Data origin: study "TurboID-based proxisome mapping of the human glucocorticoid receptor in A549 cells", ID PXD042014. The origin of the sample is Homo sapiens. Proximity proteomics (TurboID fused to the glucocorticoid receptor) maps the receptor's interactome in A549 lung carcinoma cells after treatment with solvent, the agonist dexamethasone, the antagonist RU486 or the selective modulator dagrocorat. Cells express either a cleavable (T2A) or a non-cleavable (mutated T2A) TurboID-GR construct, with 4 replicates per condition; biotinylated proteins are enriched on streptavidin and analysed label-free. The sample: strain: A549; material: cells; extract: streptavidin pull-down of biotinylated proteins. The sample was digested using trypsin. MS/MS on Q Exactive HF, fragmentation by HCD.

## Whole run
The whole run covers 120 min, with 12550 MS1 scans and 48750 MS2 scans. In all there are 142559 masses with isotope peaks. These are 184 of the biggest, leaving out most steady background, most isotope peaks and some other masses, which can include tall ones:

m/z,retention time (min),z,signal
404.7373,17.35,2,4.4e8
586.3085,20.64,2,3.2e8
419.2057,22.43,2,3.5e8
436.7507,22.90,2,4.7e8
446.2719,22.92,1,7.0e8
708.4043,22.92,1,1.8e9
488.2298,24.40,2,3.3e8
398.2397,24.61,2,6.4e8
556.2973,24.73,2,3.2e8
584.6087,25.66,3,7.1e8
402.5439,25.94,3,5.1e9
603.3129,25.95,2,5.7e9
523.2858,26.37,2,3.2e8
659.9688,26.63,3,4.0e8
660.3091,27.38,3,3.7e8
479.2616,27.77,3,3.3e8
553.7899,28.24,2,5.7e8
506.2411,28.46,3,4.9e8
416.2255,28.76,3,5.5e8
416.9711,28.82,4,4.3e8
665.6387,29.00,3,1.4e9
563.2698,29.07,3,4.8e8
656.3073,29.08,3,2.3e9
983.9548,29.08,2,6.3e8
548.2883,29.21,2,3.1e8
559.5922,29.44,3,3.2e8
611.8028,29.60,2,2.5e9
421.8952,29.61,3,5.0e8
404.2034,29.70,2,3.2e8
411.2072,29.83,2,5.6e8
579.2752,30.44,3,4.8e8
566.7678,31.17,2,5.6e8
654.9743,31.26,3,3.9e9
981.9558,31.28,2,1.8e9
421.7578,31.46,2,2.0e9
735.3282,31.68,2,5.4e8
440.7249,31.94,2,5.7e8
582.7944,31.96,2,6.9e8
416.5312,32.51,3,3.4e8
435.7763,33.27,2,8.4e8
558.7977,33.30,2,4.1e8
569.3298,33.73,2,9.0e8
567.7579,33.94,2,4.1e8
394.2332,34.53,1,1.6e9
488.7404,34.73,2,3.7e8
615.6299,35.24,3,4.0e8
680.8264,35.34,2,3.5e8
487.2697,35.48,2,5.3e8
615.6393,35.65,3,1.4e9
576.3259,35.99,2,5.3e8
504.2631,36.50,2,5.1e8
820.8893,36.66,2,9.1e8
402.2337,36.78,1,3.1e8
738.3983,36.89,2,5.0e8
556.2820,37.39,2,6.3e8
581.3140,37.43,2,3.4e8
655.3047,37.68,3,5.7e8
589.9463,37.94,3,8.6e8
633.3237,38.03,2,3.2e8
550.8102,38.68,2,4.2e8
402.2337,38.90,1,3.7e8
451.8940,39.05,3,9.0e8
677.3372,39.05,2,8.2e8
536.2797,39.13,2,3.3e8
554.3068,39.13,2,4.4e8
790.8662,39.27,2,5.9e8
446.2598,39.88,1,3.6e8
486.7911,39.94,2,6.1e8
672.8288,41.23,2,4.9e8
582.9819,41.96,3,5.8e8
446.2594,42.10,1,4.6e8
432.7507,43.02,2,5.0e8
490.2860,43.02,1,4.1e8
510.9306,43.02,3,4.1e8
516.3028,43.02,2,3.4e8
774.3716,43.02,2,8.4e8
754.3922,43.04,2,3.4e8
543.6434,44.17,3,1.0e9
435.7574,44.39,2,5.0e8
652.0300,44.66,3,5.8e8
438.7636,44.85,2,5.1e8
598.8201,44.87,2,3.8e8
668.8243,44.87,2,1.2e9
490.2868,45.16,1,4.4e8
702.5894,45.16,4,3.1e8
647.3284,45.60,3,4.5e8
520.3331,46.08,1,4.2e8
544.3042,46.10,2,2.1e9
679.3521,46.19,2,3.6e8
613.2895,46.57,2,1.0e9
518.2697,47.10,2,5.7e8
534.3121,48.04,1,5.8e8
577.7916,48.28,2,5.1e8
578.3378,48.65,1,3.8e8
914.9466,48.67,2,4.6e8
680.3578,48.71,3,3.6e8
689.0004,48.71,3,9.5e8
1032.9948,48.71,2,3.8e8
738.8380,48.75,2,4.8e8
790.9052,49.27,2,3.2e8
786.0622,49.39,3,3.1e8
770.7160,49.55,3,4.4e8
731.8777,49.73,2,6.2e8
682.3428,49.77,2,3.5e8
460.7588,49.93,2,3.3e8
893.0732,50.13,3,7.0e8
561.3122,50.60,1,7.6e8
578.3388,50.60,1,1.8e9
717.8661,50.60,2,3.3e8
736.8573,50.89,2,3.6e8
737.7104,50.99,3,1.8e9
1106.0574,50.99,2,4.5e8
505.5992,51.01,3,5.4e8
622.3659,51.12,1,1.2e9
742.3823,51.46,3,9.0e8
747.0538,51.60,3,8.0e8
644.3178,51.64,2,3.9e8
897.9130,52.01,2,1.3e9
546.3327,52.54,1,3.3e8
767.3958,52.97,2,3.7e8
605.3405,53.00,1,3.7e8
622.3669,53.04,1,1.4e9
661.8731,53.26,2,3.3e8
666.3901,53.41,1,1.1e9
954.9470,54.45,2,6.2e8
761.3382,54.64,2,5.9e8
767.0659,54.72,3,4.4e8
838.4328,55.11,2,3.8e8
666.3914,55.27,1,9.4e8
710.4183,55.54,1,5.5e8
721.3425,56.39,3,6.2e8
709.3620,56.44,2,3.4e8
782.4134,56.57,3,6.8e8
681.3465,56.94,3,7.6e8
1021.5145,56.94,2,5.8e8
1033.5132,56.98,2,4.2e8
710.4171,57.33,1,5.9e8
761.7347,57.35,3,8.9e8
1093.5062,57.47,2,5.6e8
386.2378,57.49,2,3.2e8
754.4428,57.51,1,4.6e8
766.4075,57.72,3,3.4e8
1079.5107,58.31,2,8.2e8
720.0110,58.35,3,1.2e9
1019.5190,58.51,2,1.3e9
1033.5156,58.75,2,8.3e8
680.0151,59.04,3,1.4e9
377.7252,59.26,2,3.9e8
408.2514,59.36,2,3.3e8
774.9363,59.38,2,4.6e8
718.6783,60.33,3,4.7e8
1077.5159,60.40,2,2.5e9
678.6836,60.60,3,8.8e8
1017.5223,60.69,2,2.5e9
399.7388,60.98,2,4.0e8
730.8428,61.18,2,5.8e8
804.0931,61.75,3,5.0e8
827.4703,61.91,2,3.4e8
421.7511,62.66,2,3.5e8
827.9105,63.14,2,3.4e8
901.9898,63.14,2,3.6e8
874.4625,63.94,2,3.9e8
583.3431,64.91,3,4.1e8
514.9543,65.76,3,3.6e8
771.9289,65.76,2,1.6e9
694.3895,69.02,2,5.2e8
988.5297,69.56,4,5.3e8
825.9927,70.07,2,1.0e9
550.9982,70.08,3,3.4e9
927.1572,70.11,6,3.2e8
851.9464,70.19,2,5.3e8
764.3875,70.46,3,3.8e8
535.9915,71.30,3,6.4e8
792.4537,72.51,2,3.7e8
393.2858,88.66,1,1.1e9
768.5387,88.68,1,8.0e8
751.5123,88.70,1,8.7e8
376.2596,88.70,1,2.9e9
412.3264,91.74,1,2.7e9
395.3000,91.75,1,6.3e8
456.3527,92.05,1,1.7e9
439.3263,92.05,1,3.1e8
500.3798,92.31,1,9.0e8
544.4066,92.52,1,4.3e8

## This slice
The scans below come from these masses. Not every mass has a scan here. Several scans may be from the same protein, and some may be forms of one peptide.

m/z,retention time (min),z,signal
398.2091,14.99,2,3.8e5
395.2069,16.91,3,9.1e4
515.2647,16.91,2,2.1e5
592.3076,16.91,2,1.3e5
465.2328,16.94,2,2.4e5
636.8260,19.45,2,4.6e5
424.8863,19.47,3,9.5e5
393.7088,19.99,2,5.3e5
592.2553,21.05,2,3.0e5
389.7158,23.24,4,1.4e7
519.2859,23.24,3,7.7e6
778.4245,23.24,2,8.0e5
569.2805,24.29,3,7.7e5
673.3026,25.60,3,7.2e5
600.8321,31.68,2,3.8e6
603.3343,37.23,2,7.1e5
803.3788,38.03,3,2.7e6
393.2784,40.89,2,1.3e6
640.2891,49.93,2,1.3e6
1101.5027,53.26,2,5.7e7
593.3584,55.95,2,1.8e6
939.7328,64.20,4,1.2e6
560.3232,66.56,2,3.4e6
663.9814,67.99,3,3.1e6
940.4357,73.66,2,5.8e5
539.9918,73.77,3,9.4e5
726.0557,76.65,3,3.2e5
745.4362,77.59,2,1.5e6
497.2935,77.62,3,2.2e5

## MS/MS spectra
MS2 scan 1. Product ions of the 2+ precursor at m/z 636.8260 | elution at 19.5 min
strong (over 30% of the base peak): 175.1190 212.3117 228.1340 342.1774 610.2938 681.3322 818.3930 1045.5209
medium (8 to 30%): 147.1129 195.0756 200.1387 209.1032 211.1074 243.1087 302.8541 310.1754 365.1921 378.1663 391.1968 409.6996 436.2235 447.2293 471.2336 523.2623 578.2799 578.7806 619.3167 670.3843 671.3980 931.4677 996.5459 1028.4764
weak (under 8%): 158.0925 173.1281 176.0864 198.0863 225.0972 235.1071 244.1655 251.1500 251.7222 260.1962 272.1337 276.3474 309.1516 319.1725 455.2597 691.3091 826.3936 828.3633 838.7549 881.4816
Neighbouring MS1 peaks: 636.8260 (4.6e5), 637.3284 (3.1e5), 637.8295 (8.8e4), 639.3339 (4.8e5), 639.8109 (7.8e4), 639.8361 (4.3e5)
Explained peaks:
175.1190: y1 +R
319.1725: y3 +SG
447.2293: y4 +Q
610.2938: y5 +Y
681.3322: y6 +A
818.3930: y7 +H
409.6996: y7++
931.4677: y8 +L
1045.5209: y9 +N
523.2623: y9++
228.1340: b2 +VQ
342.1774: b3 +N
455.2597: b4 +L
158.0925: y1-NH3
578.7806: y10-NH3++
211.1074: b2-NH3
200.1387: a2
209.1032: HA internal
235.1071: AY internal
243.1087: QN internal
251.1500: LH internal
365.1921: NLH internal
Proposed sequence: VQNLHAYQSGR
P(correct): 0.99
Next best: n/a
From: Retinoic acid-induced protein 1 (RAI1, Q7Z5J4)

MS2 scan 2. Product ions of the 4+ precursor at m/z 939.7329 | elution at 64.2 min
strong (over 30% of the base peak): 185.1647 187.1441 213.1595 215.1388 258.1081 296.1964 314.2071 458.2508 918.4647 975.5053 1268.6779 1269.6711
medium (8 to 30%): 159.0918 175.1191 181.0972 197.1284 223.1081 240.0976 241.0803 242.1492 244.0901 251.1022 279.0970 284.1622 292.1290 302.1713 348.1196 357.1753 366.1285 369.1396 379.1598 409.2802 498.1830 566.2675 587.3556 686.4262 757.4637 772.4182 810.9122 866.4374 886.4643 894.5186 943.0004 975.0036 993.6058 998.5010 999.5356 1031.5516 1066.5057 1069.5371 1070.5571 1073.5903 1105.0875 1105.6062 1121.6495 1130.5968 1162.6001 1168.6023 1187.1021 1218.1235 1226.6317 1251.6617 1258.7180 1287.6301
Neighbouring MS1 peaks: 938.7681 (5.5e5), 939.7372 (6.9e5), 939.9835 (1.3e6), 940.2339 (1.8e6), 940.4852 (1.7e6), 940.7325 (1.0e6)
Explained peaks:
587.3556: y5
686.4262: y6 +V
757.4637: y7 +A
894.5186: y8 +H
1121.6495: y10 +QV
1258.7180: y11 +H
810.9122: y14++ +M(ox)SQ
918.4647: y16++ +SQ
975.0036: y17++ +L
1031.5516: y18++ +L
1105.0875: y19++ +F
1162.6001: y20++ +D
1226.6317: y21++ +Q
213.1595: b2 +VI
314.2071: b3 +T
866.4374: y15-NH3++
886.4643: y16-CH4SO++
1130.5968: y20-CH4SO++
1218.1235: y21-NH3++
296.1964: b3-H2O
409.2802: b4-H2O
185.1647: a2
284.1622: TLS-H2O internal
302.1713: TLS internal
379.1598: SYQ internal
975.5053: y17++ 13C
Proposed sequence: VITLSYQEQELQDFLLSQM(ox)SQHQVHAVQQLAK
P(correct): 0.90
Next best: n/a
From: Mediator of RNA polymerase II transcription subunit 17 (MED17, Q9NVC6)

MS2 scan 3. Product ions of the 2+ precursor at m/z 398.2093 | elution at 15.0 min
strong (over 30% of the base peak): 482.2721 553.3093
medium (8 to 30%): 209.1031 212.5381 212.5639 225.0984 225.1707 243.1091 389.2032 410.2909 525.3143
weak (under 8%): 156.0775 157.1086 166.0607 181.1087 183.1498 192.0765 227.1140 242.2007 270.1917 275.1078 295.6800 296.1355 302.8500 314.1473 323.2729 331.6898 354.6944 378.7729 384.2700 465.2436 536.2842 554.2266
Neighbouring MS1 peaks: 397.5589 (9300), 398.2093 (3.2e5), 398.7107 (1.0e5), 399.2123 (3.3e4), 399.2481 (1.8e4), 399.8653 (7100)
Explained peaks:
243.1091: y2 +HS
314.1473: y3 +A
270.1917: b2 +RL
482.2721: b4 +PD
553.3093: b5 +A
225.0984: y2-H2O
296.1355: y3-H2O
465.2436: b4-NH3
536.2842: b5-NH3
242.2007: a2
525.3143: a5
389.2032: precursor-H2O++
181.1087: AH-CO internal
209.1031: AH internal
Proposed sequence: RLPDAHS
P(correct): 0.75
Next best: n/a
From: RNA-binding protein 14 (RBM14, Q96PK6), if the peptide is right

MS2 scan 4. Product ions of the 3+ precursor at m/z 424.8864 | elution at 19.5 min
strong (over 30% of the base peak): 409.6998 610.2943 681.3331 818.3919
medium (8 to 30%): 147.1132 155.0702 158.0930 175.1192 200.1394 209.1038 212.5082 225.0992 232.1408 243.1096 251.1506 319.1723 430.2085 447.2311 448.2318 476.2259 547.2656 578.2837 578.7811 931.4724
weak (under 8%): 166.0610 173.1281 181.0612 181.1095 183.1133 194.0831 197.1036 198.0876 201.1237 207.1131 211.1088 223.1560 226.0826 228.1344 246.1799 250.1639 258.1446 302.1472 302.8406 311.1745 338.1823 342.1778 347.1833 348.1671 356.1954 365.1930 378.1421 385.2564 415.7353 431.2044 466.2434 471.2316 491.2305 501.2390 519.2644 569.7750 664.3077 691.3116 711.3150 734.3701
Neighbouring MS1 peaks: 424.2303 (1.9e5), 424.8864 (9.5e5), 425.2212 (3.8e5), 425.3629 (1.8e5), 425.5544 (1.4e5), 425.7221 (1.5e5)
Same neutral mass as scan 1, in a different charge state and at about the same time. Recurring here: scan 1's y1, y3, y4, y5, y6, y7, y7++ and y8.
Explained peaks:
175.1192: y1 +R
232.1408: y2 +G
319.1723: y3 +S
447.2311: y4 +Q
610.2943: y5 +Y
681.3331: y6 +A
818.3919: y7 +H
409.6998: y7++
931.4724: y8 +L
466.2434: y8++
228.1344: b2 +VQ
342.1778: b3 +N
158.0930: y1-NH3
302.1472: y3-NH3
430.2085: y4-NH3
664.3077: y6-NH3
578.2837: y10-H2O++
578.7811: y10-NH3++
211.1088: b2-NH3
200.1394: a2
181.1095: HA-CO internal
209.1038: HA internal
223.1560: LH-CO internal
243.1096: QN internal
251.1506: LH internal
356.1954: QNL internal
365.1930: NLH internal
Proposed sequence: VQNLHAYQSGR
P(correct): 0.99
Next best: n/a
From: Retinoic acid-induced protein 1 (RAI1, Q7Z5J4)

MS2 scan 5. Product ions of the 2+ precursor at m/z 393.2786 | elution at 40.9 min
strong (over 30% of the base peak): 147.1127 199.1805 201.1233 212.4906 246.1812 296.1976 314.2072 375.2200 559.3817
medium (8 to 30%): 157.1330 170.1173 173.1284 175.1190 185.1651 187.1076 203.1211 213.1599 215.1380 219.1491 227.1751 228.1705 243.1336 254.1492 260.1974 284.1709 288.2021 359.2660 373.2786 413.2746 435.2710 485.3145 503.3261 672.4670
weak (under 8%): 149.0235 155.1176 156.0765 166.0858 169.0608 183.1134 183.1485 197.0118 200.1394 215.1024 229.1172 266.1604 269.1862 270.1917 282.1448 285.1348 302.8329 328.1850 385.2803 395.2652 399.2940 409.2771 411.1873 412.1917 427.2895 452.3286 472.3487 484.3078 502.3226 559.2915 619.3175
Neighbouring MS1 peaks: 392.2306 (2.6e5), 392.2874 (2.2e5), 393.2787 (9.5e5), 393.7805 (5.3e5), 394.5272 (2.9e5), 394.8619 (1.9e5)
Explained peaks:
147.1127: y1 +K
246.1812: y2 +V
359.2660: y3 +I
472.3487: y4 +I
559.3817: y5 +S
672.4670: y6 +I
227.1751: b2 +II
314.2072: b3 +S
427.2895: b4 +I
228.1705: y2-H2O
296.1976: b3-H2O
409.2771: b4-H2O
199.1805: a2
399.2940: a4
173.1284: IS-CO internal
183.1134: IS-H2O internal
185.1651: IV-CO internal
201.1233: IS internal
213.1599: IV internal
413.2746: SIIV internal
Proposed sequence: IISIIVK
P(correct): 0.95
Next best: n/a
From: Transformation/transcription domain-associated protein (TRRAP, Q9Y4A5) (or a close relative)

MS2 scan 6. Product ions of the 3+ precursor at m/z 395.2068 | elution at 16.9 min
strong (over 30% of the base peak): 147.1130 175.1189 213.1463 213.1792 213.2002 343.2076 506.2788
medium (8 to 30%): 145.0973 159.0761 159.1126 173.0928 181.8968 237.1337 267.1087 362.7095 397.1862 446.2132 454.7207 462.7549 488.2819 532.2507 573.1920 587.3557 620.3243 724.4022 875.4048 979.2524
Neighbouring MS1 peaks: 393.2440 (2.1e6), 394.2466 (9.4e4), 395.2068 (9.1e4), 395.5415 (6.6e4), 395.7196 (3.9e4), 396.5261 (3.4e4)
Explained peaks:
147.1130: y1 +K
159.1126: y3++ +GL
488.2819: y5 +NG
587.3557: y6 +V
724.4022: y7 +H
362.7095: y7++
462.7549: y9++ +AE
173.0928: b2 +AT
145.0973: a2
Proposed sequence: ATSAEHVNGGLK
P(correct): 0.99
Next best: n/a
From: Mediator of RNA polymerase II transcription subunit 13 (MED13, Q9UHV7)

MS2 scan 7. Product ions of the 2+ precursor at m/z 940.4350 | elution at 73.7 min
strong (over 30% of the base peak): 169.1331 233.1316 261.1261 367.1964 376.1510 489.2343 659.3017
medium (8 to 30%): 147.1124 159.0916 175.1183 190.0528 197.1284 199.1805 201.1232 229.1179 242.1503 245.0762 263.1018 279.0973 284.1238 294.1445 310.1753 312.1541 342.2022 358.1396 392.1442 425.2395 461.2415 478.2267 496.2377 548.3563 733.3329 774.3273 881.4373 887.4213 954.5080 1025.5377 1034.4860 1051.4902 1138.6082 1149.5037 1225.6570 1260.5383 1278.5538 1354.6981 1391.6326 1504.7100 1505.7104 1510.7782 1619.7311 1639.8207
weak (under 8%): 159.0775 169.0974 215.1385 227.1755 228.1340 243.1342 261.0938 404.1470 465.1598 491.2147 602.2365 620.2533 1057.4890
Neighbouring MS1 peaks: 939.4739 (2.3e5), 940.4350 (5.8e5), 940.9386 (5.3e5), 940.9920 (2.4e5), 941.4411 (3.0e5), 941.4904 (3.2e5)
Explained peaks:
147.1124: y1 +K
310.1753: y2 +Y
367.1964: y3 +G
496.2377: y4 +E
659.3017: y5 +Y
774.3273: y6 +D
887.4213: y7 +L
1034.4860: y8 +F
1149.5037: y9 +D
1278.5538: y10 +E
1391.6326: y11 +L
1504.7100: y12 +L
1619.7311: y13 +D
261.1261: b2 +M(ox)L
376.1510: b3 +D
489.2343: b4 +L
478.2267: y4-H2O
1260.5383: y10-H2O
197.1284: b2-CH4SO
312.1541: b3-CH4SO
358.1396: b3-H2O
425.2395: b4-CH4SO
233.1316: a2
461.2415: a4
199.1805: LL-CO internal
201.1232: LD-CO internal
215.1385: LE-CO internal
227.1755: LL internal
229.1179: LD internal
243.1342: LE internal
245.0762: ED internal
263.1018: DF internal
279.0973: DY internal
342.2022: LDL internal
392.1442: EDF internal
465.1598: DYEG internal
491.2147: DFLD internal
1505.7104: y12 13C
Proposed sequence: M(ox)LDLLEDFLDYEGYK
P(correct): 0.99
Next best: n/a
From: Chromodomain-helicase-DNA-binding protein 3 (CHD3, Q12873)
Probable co-eluting peptide: IQEGVESLAGYADIFLR, 2+, precursor 940.99. Ions: y1 175.1183, b2 242.1503, y4 548.3563, y8 954.5080, y9 1025.5377, y11 1225.6570, y12 1354.6981, y14 1510.7782, y15 1639.8207

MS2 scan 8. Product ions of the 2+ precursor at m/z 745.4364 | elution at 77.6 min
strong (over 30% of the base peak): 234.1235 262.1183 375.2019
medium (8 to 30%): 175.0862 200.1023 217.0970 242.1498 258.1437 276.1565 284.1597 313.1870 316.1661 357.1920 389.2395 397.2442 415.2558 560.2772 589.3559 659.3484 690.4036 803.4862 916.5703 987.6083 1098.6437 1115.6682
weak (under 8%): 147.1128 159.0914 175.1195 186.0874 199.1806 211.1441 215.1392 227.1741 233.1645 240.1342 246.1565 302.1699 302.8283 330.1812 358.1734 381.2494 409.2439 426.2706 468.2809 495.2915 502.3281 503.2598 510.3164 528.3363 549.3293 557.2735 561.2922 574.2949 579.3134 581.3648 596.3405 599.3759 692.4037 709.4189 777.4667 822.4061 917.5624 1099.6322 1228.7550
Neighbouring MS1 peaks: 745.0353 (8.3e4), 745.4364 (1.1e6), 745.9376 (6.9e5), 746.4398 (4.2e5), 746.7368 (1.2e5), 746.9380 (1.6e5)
Explained peaks:
147.1128: y1 +K
276.1565: y2 +E
389.2395: y3 +I
502.3281: y4 +L
589.3559: y5 +S
690.4036: y6 +T
803.4862: y7 +L
916.5703: y8 +I
987.6083: y9 +A
1115.6682: y10 +Q
1228.7550: y11 +I
262.1183: b2 +NF
375.2019: b3 +I
503.2598: b4 +Q
574.2949: b5 +A
258.1437: y2-H2O
1098.6437: y10-NH3
549.3293: y10-H2O++
357.1920: b3-H2O
358.1734: b3-NH3
557.2735: b5-NH3
234.1235: a2
199.1806: IL-CO internal
200.1023: QA internal
215.1392: LT internal
227.1741: IL internal
242.1498: IQ internal
284.1597: LTS-H2O internal
302.1699: LTS internal
313.1870: IQA internal
415.2558: ILTS internal
426.2706: IQAI internal
Proposed sequence: NFIQAILTSLIEK
P(correct): 0.99
Next best: n/a
From: Transformation/transcription domain-associated protein (TRRAP, Q9Y4A5)

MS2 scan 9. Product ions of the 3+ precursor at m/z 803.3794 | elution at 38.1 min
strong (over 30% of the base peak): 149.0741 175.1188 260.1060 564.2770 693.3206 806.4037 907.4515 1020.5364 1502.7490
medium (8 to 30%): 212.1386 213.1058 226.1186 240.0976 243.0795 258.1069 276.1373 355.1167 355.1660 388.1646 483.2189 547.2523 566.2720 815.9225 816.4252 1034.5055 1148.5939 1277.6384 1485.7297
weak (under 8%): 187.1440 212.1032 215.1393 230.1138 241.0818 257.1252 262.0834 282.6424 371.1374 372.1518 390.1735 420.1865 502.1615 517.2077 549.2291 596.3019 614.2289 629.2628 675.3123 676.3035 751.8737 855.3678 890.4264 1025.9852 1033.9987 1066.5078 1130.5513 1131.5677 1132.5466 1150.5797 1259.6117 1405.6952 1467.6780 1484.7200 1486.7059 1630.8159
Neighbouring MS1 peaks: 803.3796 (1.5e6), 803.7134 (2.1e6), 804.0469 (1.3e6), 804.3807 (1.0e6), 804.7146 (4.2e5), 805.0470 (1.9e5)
Explained peaks:
175.1188: y1 +R
564.2770: y4 +PYE
282.6424: y4++
693.3206: y5 +E
806.4037: y6 +L
907.4515: y7 +T
1020.5364: y8 +L
1148.5939: y9 +Q
1277.6384: y10 +E
1405.6952: y11 +Q
1502.7490: y12 +P
751.8737: y12++
815.9225: y13++ +K
260.1060: b2 +MQ
388.1646: b3 +Q
517.2077: b4 +E
547.2523: y4-NH3
675.3123: y5-H2O
890.4264: y7-NH3
1131.5677: y9-NH3
1485.7297: y12-NH3
1066.5078: y17-NH3++
243.0795: b2-NH3
371.1374: b3-NH3
614.2289: b5-NH3
187.1440: LT-CO internal
215.1393: LT internal
226.1186: PQ internal
230.1138: QE-CO internal
240.0976: QE-H2O internal
257.1252: QQ internal
258.1069: QE internal
262.0834: NM(ox) internal
276.1373: M(ox)K internal
372.1518: QEN internal
483.2189: PQEQ internal
596.3019: PQEQL internal
816.4252: y13++ 13C
Proposed sequence: MQQENM(ox)KPQEQLTLEPYER
P(correct): 0.99
Next best: n/a
From: rRNA 2'-O-methyltransferase fibrillarin (FBL, P22087)

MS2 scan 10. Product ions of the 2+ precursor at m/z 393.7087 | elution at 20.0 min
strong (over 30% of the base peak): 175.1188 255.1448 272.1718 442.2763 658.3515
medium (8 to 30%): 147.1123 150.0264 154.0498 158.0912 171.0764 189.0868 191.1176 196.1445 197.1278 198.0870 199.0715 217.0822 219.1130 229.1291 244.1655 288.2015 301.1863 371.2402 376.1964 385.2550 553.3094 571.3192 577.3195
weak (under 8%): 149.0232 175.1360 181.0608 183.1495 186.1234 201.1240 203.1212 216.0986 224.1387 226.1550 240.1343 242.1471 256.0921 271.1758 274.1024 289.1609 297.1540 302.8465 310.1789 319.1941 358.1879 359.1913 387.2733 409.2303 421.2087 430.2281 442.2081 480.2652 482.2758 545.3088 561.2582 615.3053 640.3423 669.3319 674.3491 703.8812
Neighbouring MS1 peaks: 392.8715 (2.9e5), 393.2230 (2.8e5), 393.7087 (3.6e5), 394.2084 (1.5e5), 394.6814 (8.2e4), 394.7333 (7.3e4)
Explained peaks:
175.1188: y1 +R
272.1718: y2 +P
385.2550: y3 +L
442.2763: y4 +G
571.3192: y5 +E
658.3515: y6 +S
216.0986: b3 +GAS
158.0912: y1-NH3
255.1448: y2-NH3
553.3094: y5-H2O
640.3423: y6-H2O
198.0870: b3-H2O
189.0868: SE-CO internal
199.0715: SE-H2O internal
217.0822: SE internal
256.0921: SEG-H2O internal
274.1024: SEG internal
Proposed sequence: GASEGLPR
P(correct): 0.99
Next best: n/a
From: Retinoic acid-induced protein 1 (RAI1, Q7Z5J4)

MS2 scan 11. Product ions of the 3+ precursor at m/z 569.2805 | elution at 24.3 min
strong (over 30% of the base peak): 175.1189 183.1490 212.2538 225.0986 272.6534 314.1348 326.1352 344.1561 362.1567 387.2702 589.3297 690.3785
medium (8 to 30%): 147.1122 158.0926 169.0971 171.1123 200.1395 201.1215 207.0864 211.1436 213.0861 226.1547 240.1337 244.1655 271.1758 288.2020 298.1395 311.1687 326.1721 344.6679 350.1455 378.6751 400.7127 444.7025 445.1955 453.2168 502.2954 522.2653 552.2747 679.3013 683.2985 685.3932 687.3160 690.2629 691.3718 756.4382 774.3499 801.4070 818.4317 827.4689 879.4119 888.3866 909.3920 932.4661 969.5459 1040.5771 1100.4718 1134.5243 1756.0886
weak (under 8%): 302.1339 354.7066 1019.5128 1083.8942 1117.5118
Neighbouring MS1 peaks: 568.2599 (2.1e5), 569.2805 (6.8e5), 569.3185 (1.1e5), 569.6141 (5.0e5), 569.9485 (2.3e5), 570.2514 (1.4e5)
Explained peaks:
175.1189: y1 +R
288.2020: y2 +L
387.2702: y3 +V
502.2954: y4 +D
589.3297: y5 +S
690.3785: y6 +T
818.4317: y7 +Q
932.4661: y8 +N
1019.5128: y9 +S
1134.5243: y10 +D
225.0986: b2 +HS
362.1567: b3 +H
687.3160: b6 +PLD
774.3499: b7 +S
888.3866: b8 +N
444.7025: b8++
1117.5118: b10 +QT
158.0926: y1-NH3
271.1758: y2-NH3
801.4070: y7-NH3
400.7127: y7-H2O++
207.0864: b2-H2O
378.6751: b7-H2O++
1100.4718: b10-NH3
183.1490: PL-CO internal
211.1436: PL internal
302.1339: SDV internal
326.1721: PLD internal
344.1561: NQT internal
Proposed sequence: HSHPLDSNQTSDVLR
P(correct): 0.99
Next best: n/a
From: Mediator of RNA polymerase II transcription subunit 13 (MED13, Q9UHV7)

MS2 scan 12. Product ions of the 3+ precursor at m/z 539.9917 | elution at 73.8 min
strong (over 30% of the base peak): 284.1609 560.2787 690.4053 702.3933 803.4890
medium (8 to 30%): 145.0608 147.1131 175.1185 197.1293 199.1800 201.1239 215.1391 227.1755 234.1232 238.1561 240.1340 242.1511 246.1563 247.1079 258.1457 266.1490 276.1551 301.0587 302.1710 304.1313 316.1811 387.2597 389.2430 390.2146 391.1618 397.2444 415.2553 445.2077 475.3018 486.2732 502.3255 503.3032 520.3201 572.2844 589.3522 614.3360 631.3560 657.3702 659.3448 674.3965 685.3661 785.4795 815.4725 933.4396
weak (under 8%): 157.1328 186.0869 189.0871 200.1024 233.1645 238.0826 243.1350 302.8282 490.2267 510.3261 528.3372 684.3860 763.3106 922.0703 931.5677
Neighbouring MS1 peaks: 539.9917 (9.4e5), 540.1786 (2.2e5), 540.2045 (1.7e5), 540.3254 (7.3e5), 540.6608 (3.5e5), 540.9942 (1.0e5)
Relative to scan 8, the neutral mass is about 128.10 Da heavier. The peaks in common include scan 8's y1, y2, y3, y4, y5, y6 and y7. Moved by the same mass: scan 8's b2 to 390.2146 (b3 here), b3 to 503.3032 (b4 here), b4 to 631.3560 (b5 here), b5 to 702.3933 (b6 here).
Explained peaks:
147.1131: y1 +K
276.1551: y2 +E
389.2430: y3 +I
502.3255: y4 +L
589.3522: y5 +S
690.4053: y6 +T
803.4890: y7 +L
390.2146: b3 +KNF
503.3032: b4 +I
631.3560: b5 +Q
316.1811: b5++
702.3933: b6 +A
815.4725: b7 +I
258.1457: y2-H2O
785.4795: y7-H2O
486.2732: b4-NH3
614.3360: b5-NH3
684.3860: b6-H2O
685.3661: b6-NH3
475.3018: a4
674.3965: a6
189.0871: TS internal
197.1293: LT-H2O internal
199.1800: IL-CO internal
200.1024: QA internal
201.1239: SL internal
215.1391: LT internal
227.1755: IL internal
242.1511: IQ internal
243.1350: IE internal
284.1609: LTS-H2O internal
302.1710: LTS internal
415.2553: ILTS internal
Proposed sequence: KNFIQAILTSLIEK
P(correct): 0.99
Next best: n/a
From: Transformation/transcription domain-associated protein (TRRAP, Q9Y4A5)

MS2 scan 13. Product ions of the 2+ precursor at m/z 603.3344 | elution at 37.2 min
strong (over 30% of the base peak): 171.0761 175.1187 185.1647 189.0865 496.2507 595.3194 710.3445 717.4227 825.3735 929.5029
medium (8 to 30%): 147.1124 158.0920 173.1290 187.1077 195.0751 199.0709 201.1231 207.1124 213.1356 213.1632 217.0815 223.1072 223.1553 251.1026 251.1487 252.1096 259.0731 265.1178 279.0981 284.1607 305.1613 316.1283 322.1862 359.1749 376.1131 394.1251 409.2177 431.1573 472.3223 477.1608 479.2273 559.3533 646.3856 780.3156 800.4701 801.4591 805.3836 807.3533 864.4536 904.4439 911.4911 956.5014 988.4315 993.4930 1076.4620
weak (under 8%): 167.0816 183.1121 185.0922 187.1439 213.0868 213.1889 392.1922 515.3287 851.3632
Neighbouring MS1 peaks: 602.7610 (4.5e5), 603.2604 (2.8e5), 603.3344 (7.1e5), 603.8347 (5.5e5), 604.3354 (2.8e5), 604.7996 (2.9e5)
Explained peaks:
175.1187: y1 +R
472.3223: y4 +LAI
559.3533: y5 +S
646.3856: y6 +S
717.4227: y7 +A
864.4536: y8 +M(ox)
993.4930: y9 +E
158.0920: y1-NH3
929.5029: y9-CH4SO
185.1647: a2
Proposed sequence: LVEM(ox)ASSLAIR
P(correct): 0.99
Next best: n/a
From: Transformation/transcription domain-associated protein (TRRAP, Q9Y4A5)
Probable co-eluting peptide: ESYDDVSSFR, 2+, precursor 602.76. Ions: b2 217.0815, y2 322.1862, y3 409.2177, y4 496.2507, y5 595.3194, y6 710.3445, y7 825.3735, y8 988.4315

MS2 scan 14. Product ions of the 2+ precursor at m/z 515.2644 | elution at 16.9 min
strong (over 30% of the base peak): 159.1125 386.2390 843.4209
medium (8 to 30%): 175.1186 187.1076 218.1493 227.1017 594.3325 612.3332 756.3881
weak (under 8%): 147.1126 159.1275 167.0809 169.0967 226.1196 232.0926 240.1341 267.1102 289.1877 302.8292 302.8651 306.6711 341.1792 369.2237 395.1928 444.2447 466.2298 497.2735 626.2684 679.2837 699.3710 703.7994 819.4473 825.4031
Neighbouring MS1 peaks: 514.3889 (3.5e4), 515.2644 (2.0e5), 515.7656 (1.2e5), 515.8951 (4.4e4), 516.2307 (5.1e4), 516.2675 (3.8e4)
Explained peaks:
147.1126: y1 +K
218.1493: y2 +A
289.1877: y3 +A
386.2390: y4 +P
612.3332: y6 +PE
306.6711: y6++
699.3710: y7 +S
756.3881: y8 +G
843.4209: y9 +S
187.1076: b2 +SV
497.2735: y5-H2O
341.1792: y7-H2O++
825.4031: y9-H2O
169.0967: b2-H2O
159.1125: a2
227.1017: PE internal
232.0926: SGS internal
240.1341: PAA internal
395.1928: PEPA internal
466.2298: PEPAA internal
Proposed sequence: SVSGSPEPAAK
P(correct): 0.99
Next best: n/a
From: Serine/arginine repetitive matrix protein 1 (SRRM1, Q8IYB3)

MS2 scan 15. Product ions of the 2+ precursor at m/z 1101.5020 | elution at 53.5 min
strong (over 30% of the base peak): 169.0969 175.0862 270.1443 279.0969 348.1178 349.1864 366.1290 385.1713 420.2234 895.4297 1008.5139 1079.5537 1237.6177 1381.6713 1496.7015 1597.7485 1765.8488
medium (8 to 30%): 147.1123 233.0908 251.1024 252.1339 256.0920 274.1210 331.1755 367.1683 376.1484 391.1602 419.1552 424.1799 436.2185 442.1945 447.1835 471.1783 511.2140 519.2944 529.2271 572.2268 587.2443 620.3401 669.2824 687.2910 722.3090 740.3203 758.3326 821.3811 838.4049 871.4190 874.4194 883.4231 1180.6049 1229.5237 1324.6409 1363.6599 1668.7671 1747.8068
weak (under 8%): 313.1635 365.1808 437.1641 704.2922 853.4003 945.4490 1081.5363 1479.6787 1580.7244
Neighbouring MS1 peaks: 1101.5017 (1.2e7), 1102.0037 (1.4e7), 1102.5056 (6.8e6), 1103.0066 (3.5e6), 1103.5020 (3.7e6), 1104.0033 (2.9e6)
Explained peaks: none made
Proposed sequence: no confident match

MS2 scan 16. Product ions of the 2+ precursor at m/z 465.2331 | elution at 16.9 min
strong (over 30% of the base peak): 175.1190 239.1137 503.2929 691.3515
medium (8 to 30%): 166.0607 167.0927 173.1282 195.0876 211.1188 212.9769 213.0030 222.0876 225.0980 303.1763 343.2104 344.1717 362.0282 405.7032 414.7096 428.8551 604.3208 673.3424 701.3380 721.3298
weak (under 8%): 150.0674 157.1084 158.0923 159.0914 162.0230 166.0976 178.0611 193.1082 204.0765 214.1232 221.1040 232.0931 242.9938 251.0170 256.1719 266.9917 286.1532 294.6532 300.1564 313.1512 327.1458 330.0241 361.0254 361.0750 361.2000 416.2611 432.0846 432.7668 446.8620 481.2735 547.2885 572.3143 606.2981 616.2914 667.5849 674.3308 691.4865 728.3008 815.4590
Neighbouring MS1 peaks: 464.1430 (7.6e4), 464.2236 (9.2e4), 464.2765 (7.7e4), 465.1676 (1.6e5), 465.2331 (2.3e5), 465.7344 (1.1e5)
Explained peaks:
175.1190: y1 +R
361.2000: y2 +W
604.3208: y5 +GSV
691.3515: y6 +S
414.7096: y7++ +H
239.1137: b2 +TH
157.1084: y1-H2O
158.0923: y1-NH3
344.1717: y2-NH3
673.3424: y6-H2O
674.3308: y6-NH3
405.7032: y7-H2O++
221.1040: b2-H2O
211.1188: a2
225.0980: HS internal
232.0931: SGS internal
286.1532: VW internal
159.0914: immonium W
Proposed sequence: THSGSVWR
P(correct): 0.99
Next best: n/a
From: Nucleoporin SEH1 (SEH1L, Q96EE3)

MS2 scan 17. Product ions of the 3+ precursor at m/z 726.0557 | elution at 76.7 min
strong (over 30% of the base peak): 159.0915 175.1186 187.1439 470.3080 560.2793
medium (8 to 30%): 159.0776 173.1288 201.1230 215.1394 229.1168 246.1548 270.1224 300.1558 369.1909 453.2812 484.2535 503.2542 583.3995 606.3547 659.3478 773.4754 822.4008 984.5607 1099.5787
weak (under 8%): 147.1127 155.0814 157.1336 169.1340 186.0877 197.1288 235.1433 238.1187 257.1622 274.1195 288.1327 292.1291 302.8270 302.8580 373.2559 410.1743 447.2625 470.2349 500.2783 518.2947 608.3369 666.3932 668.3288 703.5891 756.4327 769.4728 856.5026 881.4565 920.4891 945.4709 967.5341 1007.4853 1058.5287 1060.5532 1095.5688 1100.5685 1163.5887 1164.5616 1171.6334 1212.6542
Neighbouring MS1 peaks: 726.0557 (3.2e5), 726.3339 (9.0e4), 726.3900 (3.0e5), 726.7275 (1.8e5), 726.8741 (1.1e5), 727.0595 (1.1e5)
Explained peaks:
175.1186: y1 +R
373.2559: y3 +VV
470.3080: y4 +P
583.3995: y5 +L
773.4754: y6 +W(kyn)
1163.5887: y9 +DQM(ox)
215.1394: b2 +TL
257.1622: y2-NH3
453.2812: y4-NH3
756.4327: y6-NH3
856.5026: y7-CH4SO
984.5607: y8-CH4SO
197.1288: b2-H2O
484.2535: b4-H2O
187.1439: a2
173.1288: TV-CO internal
201.1230: TV internal
229.1168: LD internal
270.1224: WT-H2O internal
288.1327: WT internal
300.1558: LDA internal
159.0915: immonium W
Proposed sequence: TLWTVLDAIDQM(ox)W(kyn)LPVVR
P(correct): 0.40
Next best: n/a
From: Phosphoglycerate mutase 1 (PGAM1, P18669) (or a close relative), if the peptide is right

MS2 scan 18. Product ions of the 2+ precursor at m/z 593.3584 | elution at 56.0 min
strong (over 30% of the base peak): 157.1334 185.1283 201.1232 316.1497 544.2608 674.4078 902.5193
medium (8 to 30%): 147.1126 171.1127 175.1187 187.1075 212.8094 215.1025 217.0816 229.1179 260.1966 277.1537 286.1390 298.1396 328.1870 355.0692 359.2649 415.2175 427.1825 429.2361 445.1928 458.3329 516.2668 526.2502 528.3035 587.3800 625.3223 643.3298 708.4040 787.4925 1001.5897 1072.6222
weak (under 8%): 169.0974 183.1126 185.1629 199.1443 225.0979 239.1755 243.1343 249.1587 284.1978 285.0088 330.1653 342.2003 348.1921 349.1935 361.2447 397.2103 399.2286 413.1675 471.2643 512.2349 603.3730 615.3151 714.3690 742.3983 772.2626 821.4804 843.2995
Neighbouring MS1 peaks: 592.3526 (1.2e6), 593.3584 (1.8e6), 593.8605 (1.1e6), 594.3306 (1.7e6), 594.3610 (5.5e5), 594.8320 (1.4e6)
Explained peaks:
147.1126: y1 +K
260.1966: y2 +I
359.2649: y3 +V
458.3329: y4 +V
587.3800: y5 +E
674.4078: y6 +S
787.4925: y7 +L
902.5193: y8 +D
1001.5897: y9 +V
1072.6222: y10 +A
185.1283: b2 +LA
284.1978: b3 +V
528.3035: y10-NH3++
157.1334: a2
171.1127: AV internal
183.1126: LS-H2O internal
187.1075: VD-CO internal
199.1443: VV internal
201.1232: LS internal
215.1025: VD internal
217.0816: SE internal
229.1179: DL internal
286.1390: AVD internal
298.1396: DLS-H2O internal
316.1497: DLS internal
328.1870: VDL internal
330.1653: LSE internal
415.2175: VDLS internal
429.2361: LSEV internal
445.1928: DLSE internal
Proposed sequence: LAVDLSEVVIK
P(correct): 0.99
Next best: n/a
From: Transformation/transcription domain-associated protein (TRRAP, Q9Y4A5)

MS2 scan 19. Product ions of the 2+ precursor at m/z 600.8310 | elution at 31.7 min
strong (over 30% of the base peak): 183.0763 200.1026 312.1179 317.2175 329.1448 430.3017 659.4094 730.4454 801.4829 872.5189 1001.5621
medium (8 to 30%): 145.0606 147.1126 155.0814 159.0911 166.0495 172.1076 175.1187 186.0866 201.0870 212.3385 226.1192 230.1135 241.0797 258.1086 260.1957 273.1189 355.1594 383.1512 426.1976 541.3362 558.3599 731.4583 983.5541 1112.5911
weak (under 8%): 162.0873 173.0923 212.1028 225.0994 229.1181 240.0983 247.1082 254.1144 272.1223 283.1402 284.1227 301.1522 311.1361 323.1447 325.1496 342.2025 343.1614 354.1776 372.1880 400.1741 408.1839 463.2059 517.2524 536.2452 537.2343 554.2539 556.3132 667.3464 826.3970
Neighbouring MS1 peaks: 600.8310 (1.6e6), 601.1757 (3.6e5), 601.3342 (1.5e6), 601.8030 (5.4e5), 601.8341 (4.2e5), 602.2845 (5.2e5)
Explained peaks:
147.1126: y1 +K
260.1957: y2 +L
317.2175: y3 +G
430.3017: y4 +L
558.3599: y5 +Q
659.4094: y6 +T
730.4454: y7 +A
801.4829: y8 +A
872.5189: y9 +A
1001.5621: y10 +E
200.1026: b2 +AQ
329.1448: b3 +E
541.3362: y5-NH3
983.5541: y10-H2O
1112.5911: y11-NH3
556.3132: y11-H2O++
183.0763: b2-NH3
311.1361: b3-H2O
312.1179: b3-NH3
383.1512: b4-NH3
172.1076: a2
301.1522: a3
155.0814: AT-H2O internal
173.0923: AT internal
201.0870: EA internal
212.1028: TQ-H2O internal
230.1135: TQ internal
240.0983: QE-H2O internal
254.1144: EAA-H2O internal
258.1086: QE internal
272.1223: EAA internal
343.1614: EAAA internal
372.1880: AATQ internal
Proposed sequence: AQEAAATQLGLK
P(correct): 0.99
Next best: n/a
From: Protoporphyrinogen oxidase (PPOX, P50336)

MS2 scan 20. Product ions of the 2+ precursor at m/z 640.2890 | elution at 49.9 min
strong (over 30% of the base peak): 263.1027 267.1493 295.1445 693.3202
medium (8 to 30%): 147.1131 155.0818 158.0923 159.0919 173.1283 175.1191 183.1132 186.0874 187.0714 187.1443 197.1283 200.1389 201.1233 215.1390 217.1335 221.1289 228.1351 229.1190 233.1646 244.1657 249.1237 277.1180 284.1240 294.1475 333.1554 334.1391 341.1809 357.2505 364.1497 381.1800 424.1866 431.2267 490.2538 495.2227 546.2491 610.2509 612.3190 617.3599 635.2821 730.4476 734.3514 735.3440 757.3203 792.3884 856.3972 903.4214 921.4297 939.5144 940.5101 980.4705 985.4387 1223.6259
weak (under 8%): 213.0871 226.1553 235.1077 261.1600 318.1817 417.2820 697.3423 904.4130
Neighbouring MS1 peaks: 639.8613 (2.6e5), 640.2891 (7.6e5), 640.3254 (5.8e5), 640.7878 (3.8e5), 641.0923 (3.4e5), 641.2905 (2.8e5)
Explained peaks:
147.1131: y1 +K
294.1475: y2 +M(ox)
381.1800: y3 +S
495.2227: y4 +N
610.2509: y5 +D
757.3203: y6 +F
856.3972: y7 +V
985.4387: y8 +E
295.1445: b2 +FF
424.1866: b3 +E
277.1180: y2-NH3
364.1497: y3-NH3
431.2267: y4-CH4SO
546.2491: y5-CH4SO
693.3202: y6-CH4SO
792.3884: y7-CH4SO
921.4297: y8-CH4SO
267.1493: a2
Proposed sequence: FFEVFDNSM(ox)K
P(correct): 0.99
Next best: n/a
From: Transformation/transcription domain-associated protein (TRRAP, Q9Y4A5)

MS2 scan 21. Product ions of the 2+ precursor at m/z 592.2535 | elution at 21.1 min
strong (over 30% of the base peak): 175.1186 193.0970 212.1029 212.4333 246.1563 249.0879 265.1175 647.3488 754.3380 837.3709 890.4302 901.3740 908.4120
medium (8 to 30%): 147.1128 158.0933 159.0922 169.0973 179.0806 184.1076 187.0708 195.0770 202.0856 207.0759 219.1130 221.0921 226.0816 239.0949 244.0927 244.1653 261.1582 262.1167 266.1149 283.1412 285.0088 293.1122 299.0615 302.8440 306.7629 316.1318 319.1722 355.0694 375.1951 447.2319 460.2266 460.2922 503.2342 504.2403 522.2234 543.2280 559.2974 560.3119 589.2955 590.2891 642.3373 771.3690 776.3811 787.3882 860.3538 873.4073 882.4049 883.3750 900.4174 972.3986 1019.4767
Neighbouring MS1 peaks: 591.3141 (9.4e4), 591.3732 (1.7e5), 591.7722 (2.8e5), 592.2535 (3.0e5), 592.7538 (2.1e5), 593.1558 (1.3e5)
Explained peaks:
175.1186: y1 +R
246.1563: y2 +A
375.1951: y3 +E
504.2403: y4 +E
754.3380: y6 +YS
901.3740: y7 +M(ox)
972.3986: y8 +A
212.1029: b2 +NP
283.1412: b3 +A
158.0933: y1-NH3
837.3709: y7-CH4SO
908.4120: y8-CH4SO
195.0770: b2-NH3
266.1149: b3-NH3
184.1076: a2
316.1318: PAM(ox) internal
Proposed sequence: NPAM(ox)YSEEAR
P(correct): 0.90
Next best: n/a
From: E3 ubiquitin-protein ligase XIAP (XIAP, P98170)

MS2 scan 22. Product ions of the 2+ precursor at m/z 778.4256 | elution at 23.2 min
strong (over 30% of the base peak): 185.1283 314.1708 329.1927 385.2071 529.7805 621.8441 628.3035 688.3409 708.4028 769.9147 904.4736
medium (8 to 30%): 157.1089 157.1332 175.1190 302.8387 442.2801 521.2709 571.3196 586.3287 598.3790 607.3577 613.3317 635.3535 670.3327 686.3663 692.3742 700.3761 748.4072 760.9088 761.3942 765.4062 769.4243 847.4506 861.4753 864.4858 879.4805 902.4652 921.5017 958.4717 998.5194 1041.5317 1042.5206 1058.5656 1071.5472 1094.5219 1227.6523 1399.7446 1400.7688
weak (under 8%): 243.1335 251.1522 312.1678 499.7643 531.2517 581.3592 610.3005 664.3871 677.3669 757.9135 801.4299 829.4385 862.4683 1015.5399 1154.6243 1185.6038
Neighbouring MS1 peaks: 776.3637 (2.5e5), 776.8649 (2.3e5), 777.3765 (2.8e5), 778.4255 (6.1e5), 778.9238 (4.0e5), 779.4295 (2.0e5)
Explained peaks:
175.1190: y1 +R
329.1927: y3 +PG
598.3790: y5 +LR
864.4858: y7 +HE
921.5017: y8 +G
1058.5656: y9 +H
529.7805: y9++
586.3287: y10++ +L
621.8441: y11++ +A
686.3663: y12++ +E
185.1283: b2 +AI
314.1708: b3 +E
385.2071: b4 +A
635.3535: b6 +LH
692.3742: b7 +G
829.4385: b8 +H
958.4717: b9 +E
1071.5472: b10 +L
1227.6523: b11 +R
157.1089: y1-H2O
312.1678: y3-NH3
581.3592: y5-NH3
847.4506: y7-NH3
904.4736: y8-NH3
1041.5317: y9-NH3
521.2709: y9-NH3++
1154.6243: y10-NH3
613.3317: y11-NH3++
677.3669: y12-H2O++
157.1332: a2
607.3577: a6
769.4243: precursor-H2O++
769.9147: precursor-NH3++
243.1335: IE internal
251.1522: LH internal
Proposed sequence: AIEALHGHELRPGR
P(correct): 0.99
Next best: n/a
From: RNA-binding protein 14 (RBM14, Q96PK6)

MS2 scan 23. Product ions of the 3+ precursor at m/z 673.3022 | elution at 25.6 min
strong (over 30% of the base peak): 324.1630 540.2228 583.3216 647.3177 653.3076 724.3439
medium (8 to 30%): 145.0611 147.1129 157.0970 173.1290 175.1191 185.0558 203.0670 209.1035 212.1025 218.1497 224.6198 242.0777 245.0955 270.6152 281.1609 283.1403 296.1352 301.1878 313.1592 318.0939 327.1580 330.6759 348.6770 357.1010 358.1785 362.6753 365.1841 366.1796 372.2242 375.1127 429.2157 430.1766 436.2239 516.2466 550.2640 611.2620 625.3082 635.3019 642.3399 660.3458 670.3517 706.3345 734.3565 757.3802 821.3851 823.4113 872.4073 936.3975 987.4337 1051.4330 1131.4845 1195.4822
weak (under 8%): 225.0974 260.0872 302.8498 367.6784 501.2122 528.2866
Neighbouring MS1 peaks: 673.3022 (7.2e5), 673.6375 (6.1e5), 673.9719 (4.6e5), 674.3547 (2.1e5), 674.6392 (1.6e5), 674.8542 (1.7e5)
Explained peaks:
147.1129: y1 +K
218.1497: y2 +A
365.1841: y3 +M(ox)
436.2239: y4 +A
550.2640: y5 +N
647.3177: y6 +P
324.1630: y6++
734.3565: y7 +S
367.6784: y7++
821.3851: y8 +S
1051.4330: y10 +DD
1195.4822: y12 +GS
209.1035: b2 +AH
296.1352: b3 +S
540.2228: b5 +PM(ox)
270.6152: b5++
653.3076: b6 +I
327.1580: b6++
724.3439: b7 +A
362.6753: b7++
823.4113: b8 +V
301.1878: y3-CH4SO
372.2242: y4-CH4SO
583.3216: y6-CH4SO
670.3517: y7-CH4SO
757.3802: y8-CH4SO
872.4073: y9-CH4SO
987.4337: y10-CH4SO
1131.4845: y12-CH4SO
635.3019: b6-H2O
660.3458: b7-CH4SO
706.3345: b7-H2O
625.3082: a6
145.0611: GS internal
157.0970: VG internal
185.0558: SD-H2O internal
203.0670: SD internal
212.1025: PN internal
225.0974: HS internal
242.0777: GSD-H2O internal
245.0955: PM(ox) internal
260.0872: GSD internal
283.1403: PNA internal
318.0939: SDD internal
358.1785: PM(ox)I internal
375.1127: GSDD internal
429.2157: PM(ox)IA internal
430.1766: PNAM(ox) internal
501.2122: PNAM(ox)A internal
528.2866: PM(ox)IAV internal
Proposed sequence: AHSPM(ox)IAVGSDDSSPNAM(ox)AK
P(correct): 0.99
Next best: n/a
From: Nucleoporin SEH1 (SEH1L, Q96EE3)

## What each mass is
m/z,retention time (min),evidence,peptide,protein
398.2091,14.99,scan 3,RLPDAHS (uncertain),"RBM14, if the peptide is right"
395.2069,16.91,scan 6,ATSAEHVNGGLK,MED13
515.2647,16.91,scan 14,SVSGSPEPAAK,SRRM1
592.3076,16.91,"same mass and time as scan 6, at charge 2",ATSAEHVNGGLK,MED13
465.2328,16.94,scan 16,THSGSVWR,SEH1L
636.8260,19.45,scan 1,VQNLHAYQSGR,RAI1
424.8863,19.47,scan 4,VQNLHAYQSGR,RAI1
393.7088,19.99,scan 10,GASEGLPR,RAI1
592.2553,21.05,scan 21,NPAM(ox)YSEEAR,XIAP
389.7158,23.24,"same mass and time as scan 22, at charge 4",AIEALHGHELRPGR,RBM14
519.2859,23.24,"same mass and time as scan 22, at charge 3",AIEALHGHELRPGR,RBM14
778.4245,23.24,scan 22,AIEALHGHELRPGR,RBM14
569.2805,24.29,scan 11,HSHPLDSNQTSDVLR,MED13
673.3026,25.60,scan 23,AHSPM(ox)IAVGSDDSSPNAM(ox)AK,SEH1L
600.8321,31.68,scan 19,AQEAAATQLGLK,PPOX
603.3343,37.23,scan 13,LVEM(ox)ASSLAIR,TRRAP
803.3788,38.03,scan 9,MQQENM(ox)KPQEQLTLEPYER,FBL
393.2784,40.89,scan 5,IISIIVK,TRRAP (or a close relative)
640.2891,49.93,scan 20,FFEVFDNSM(ox)K,TRRAP
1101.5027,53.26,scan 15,unknown,-
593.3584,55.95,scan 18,LAVDLSEVVIK,TRRAP
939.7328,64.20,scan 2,VITLSYQEQELQDFLLSQM(ox)SQHQVHAVQQLAK,MED17
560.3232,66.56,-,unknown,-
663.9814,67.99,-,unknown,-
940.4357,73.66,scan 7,M(ox)LDLLEDFLDYEGYK,CHD3
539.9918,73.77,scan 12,KNFIQAILTSLIEK,TRRAP
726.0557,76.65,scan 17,TLWTVLDAIDQM(ox)W(kyn)LPVVR (only a guess),"PGAM1 (or a close relative), if the peptide is right"
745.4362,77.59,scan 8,NFIQAILTSLIEK,TRRAP
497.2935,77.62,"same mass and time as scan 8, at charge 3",NFIQAILTSLIEK,TRRAP

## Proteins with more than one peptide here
- Scans 1, 4 and 10: 2 peptides of Retinoic acid-induced protein 1 (RAI1, Q7Z5J4). These scans cover residues 263-273 and 1047-1054 of its 1906 residues.
- Scans 5, 8, 12, 13, 18 and 20: 6 peptides of Transformation/transcription domain-associated protein (TRRAP, Q9Y4A5). These scans cover residues 1645-1651, 2005-2015, 2344-2357, 2458-2467 and 2907-2917 of its 3859 residues. 1 of the peptides could also come from a close relative.
- Scans 6 and 11: 2 peptides of Mediator of RNA polymerase II transcription subunit 13 (MED13, Q9UHV7). These scans cover residues 1168-1179 and 2117-2131 of its 2174 residues.
- Scans 16 and 23: 2 peptides of Nucleoporin SEH1 (SEH1L, Q96EE3). These scans cover residues 55-62 and 177-196 of its 360 residues.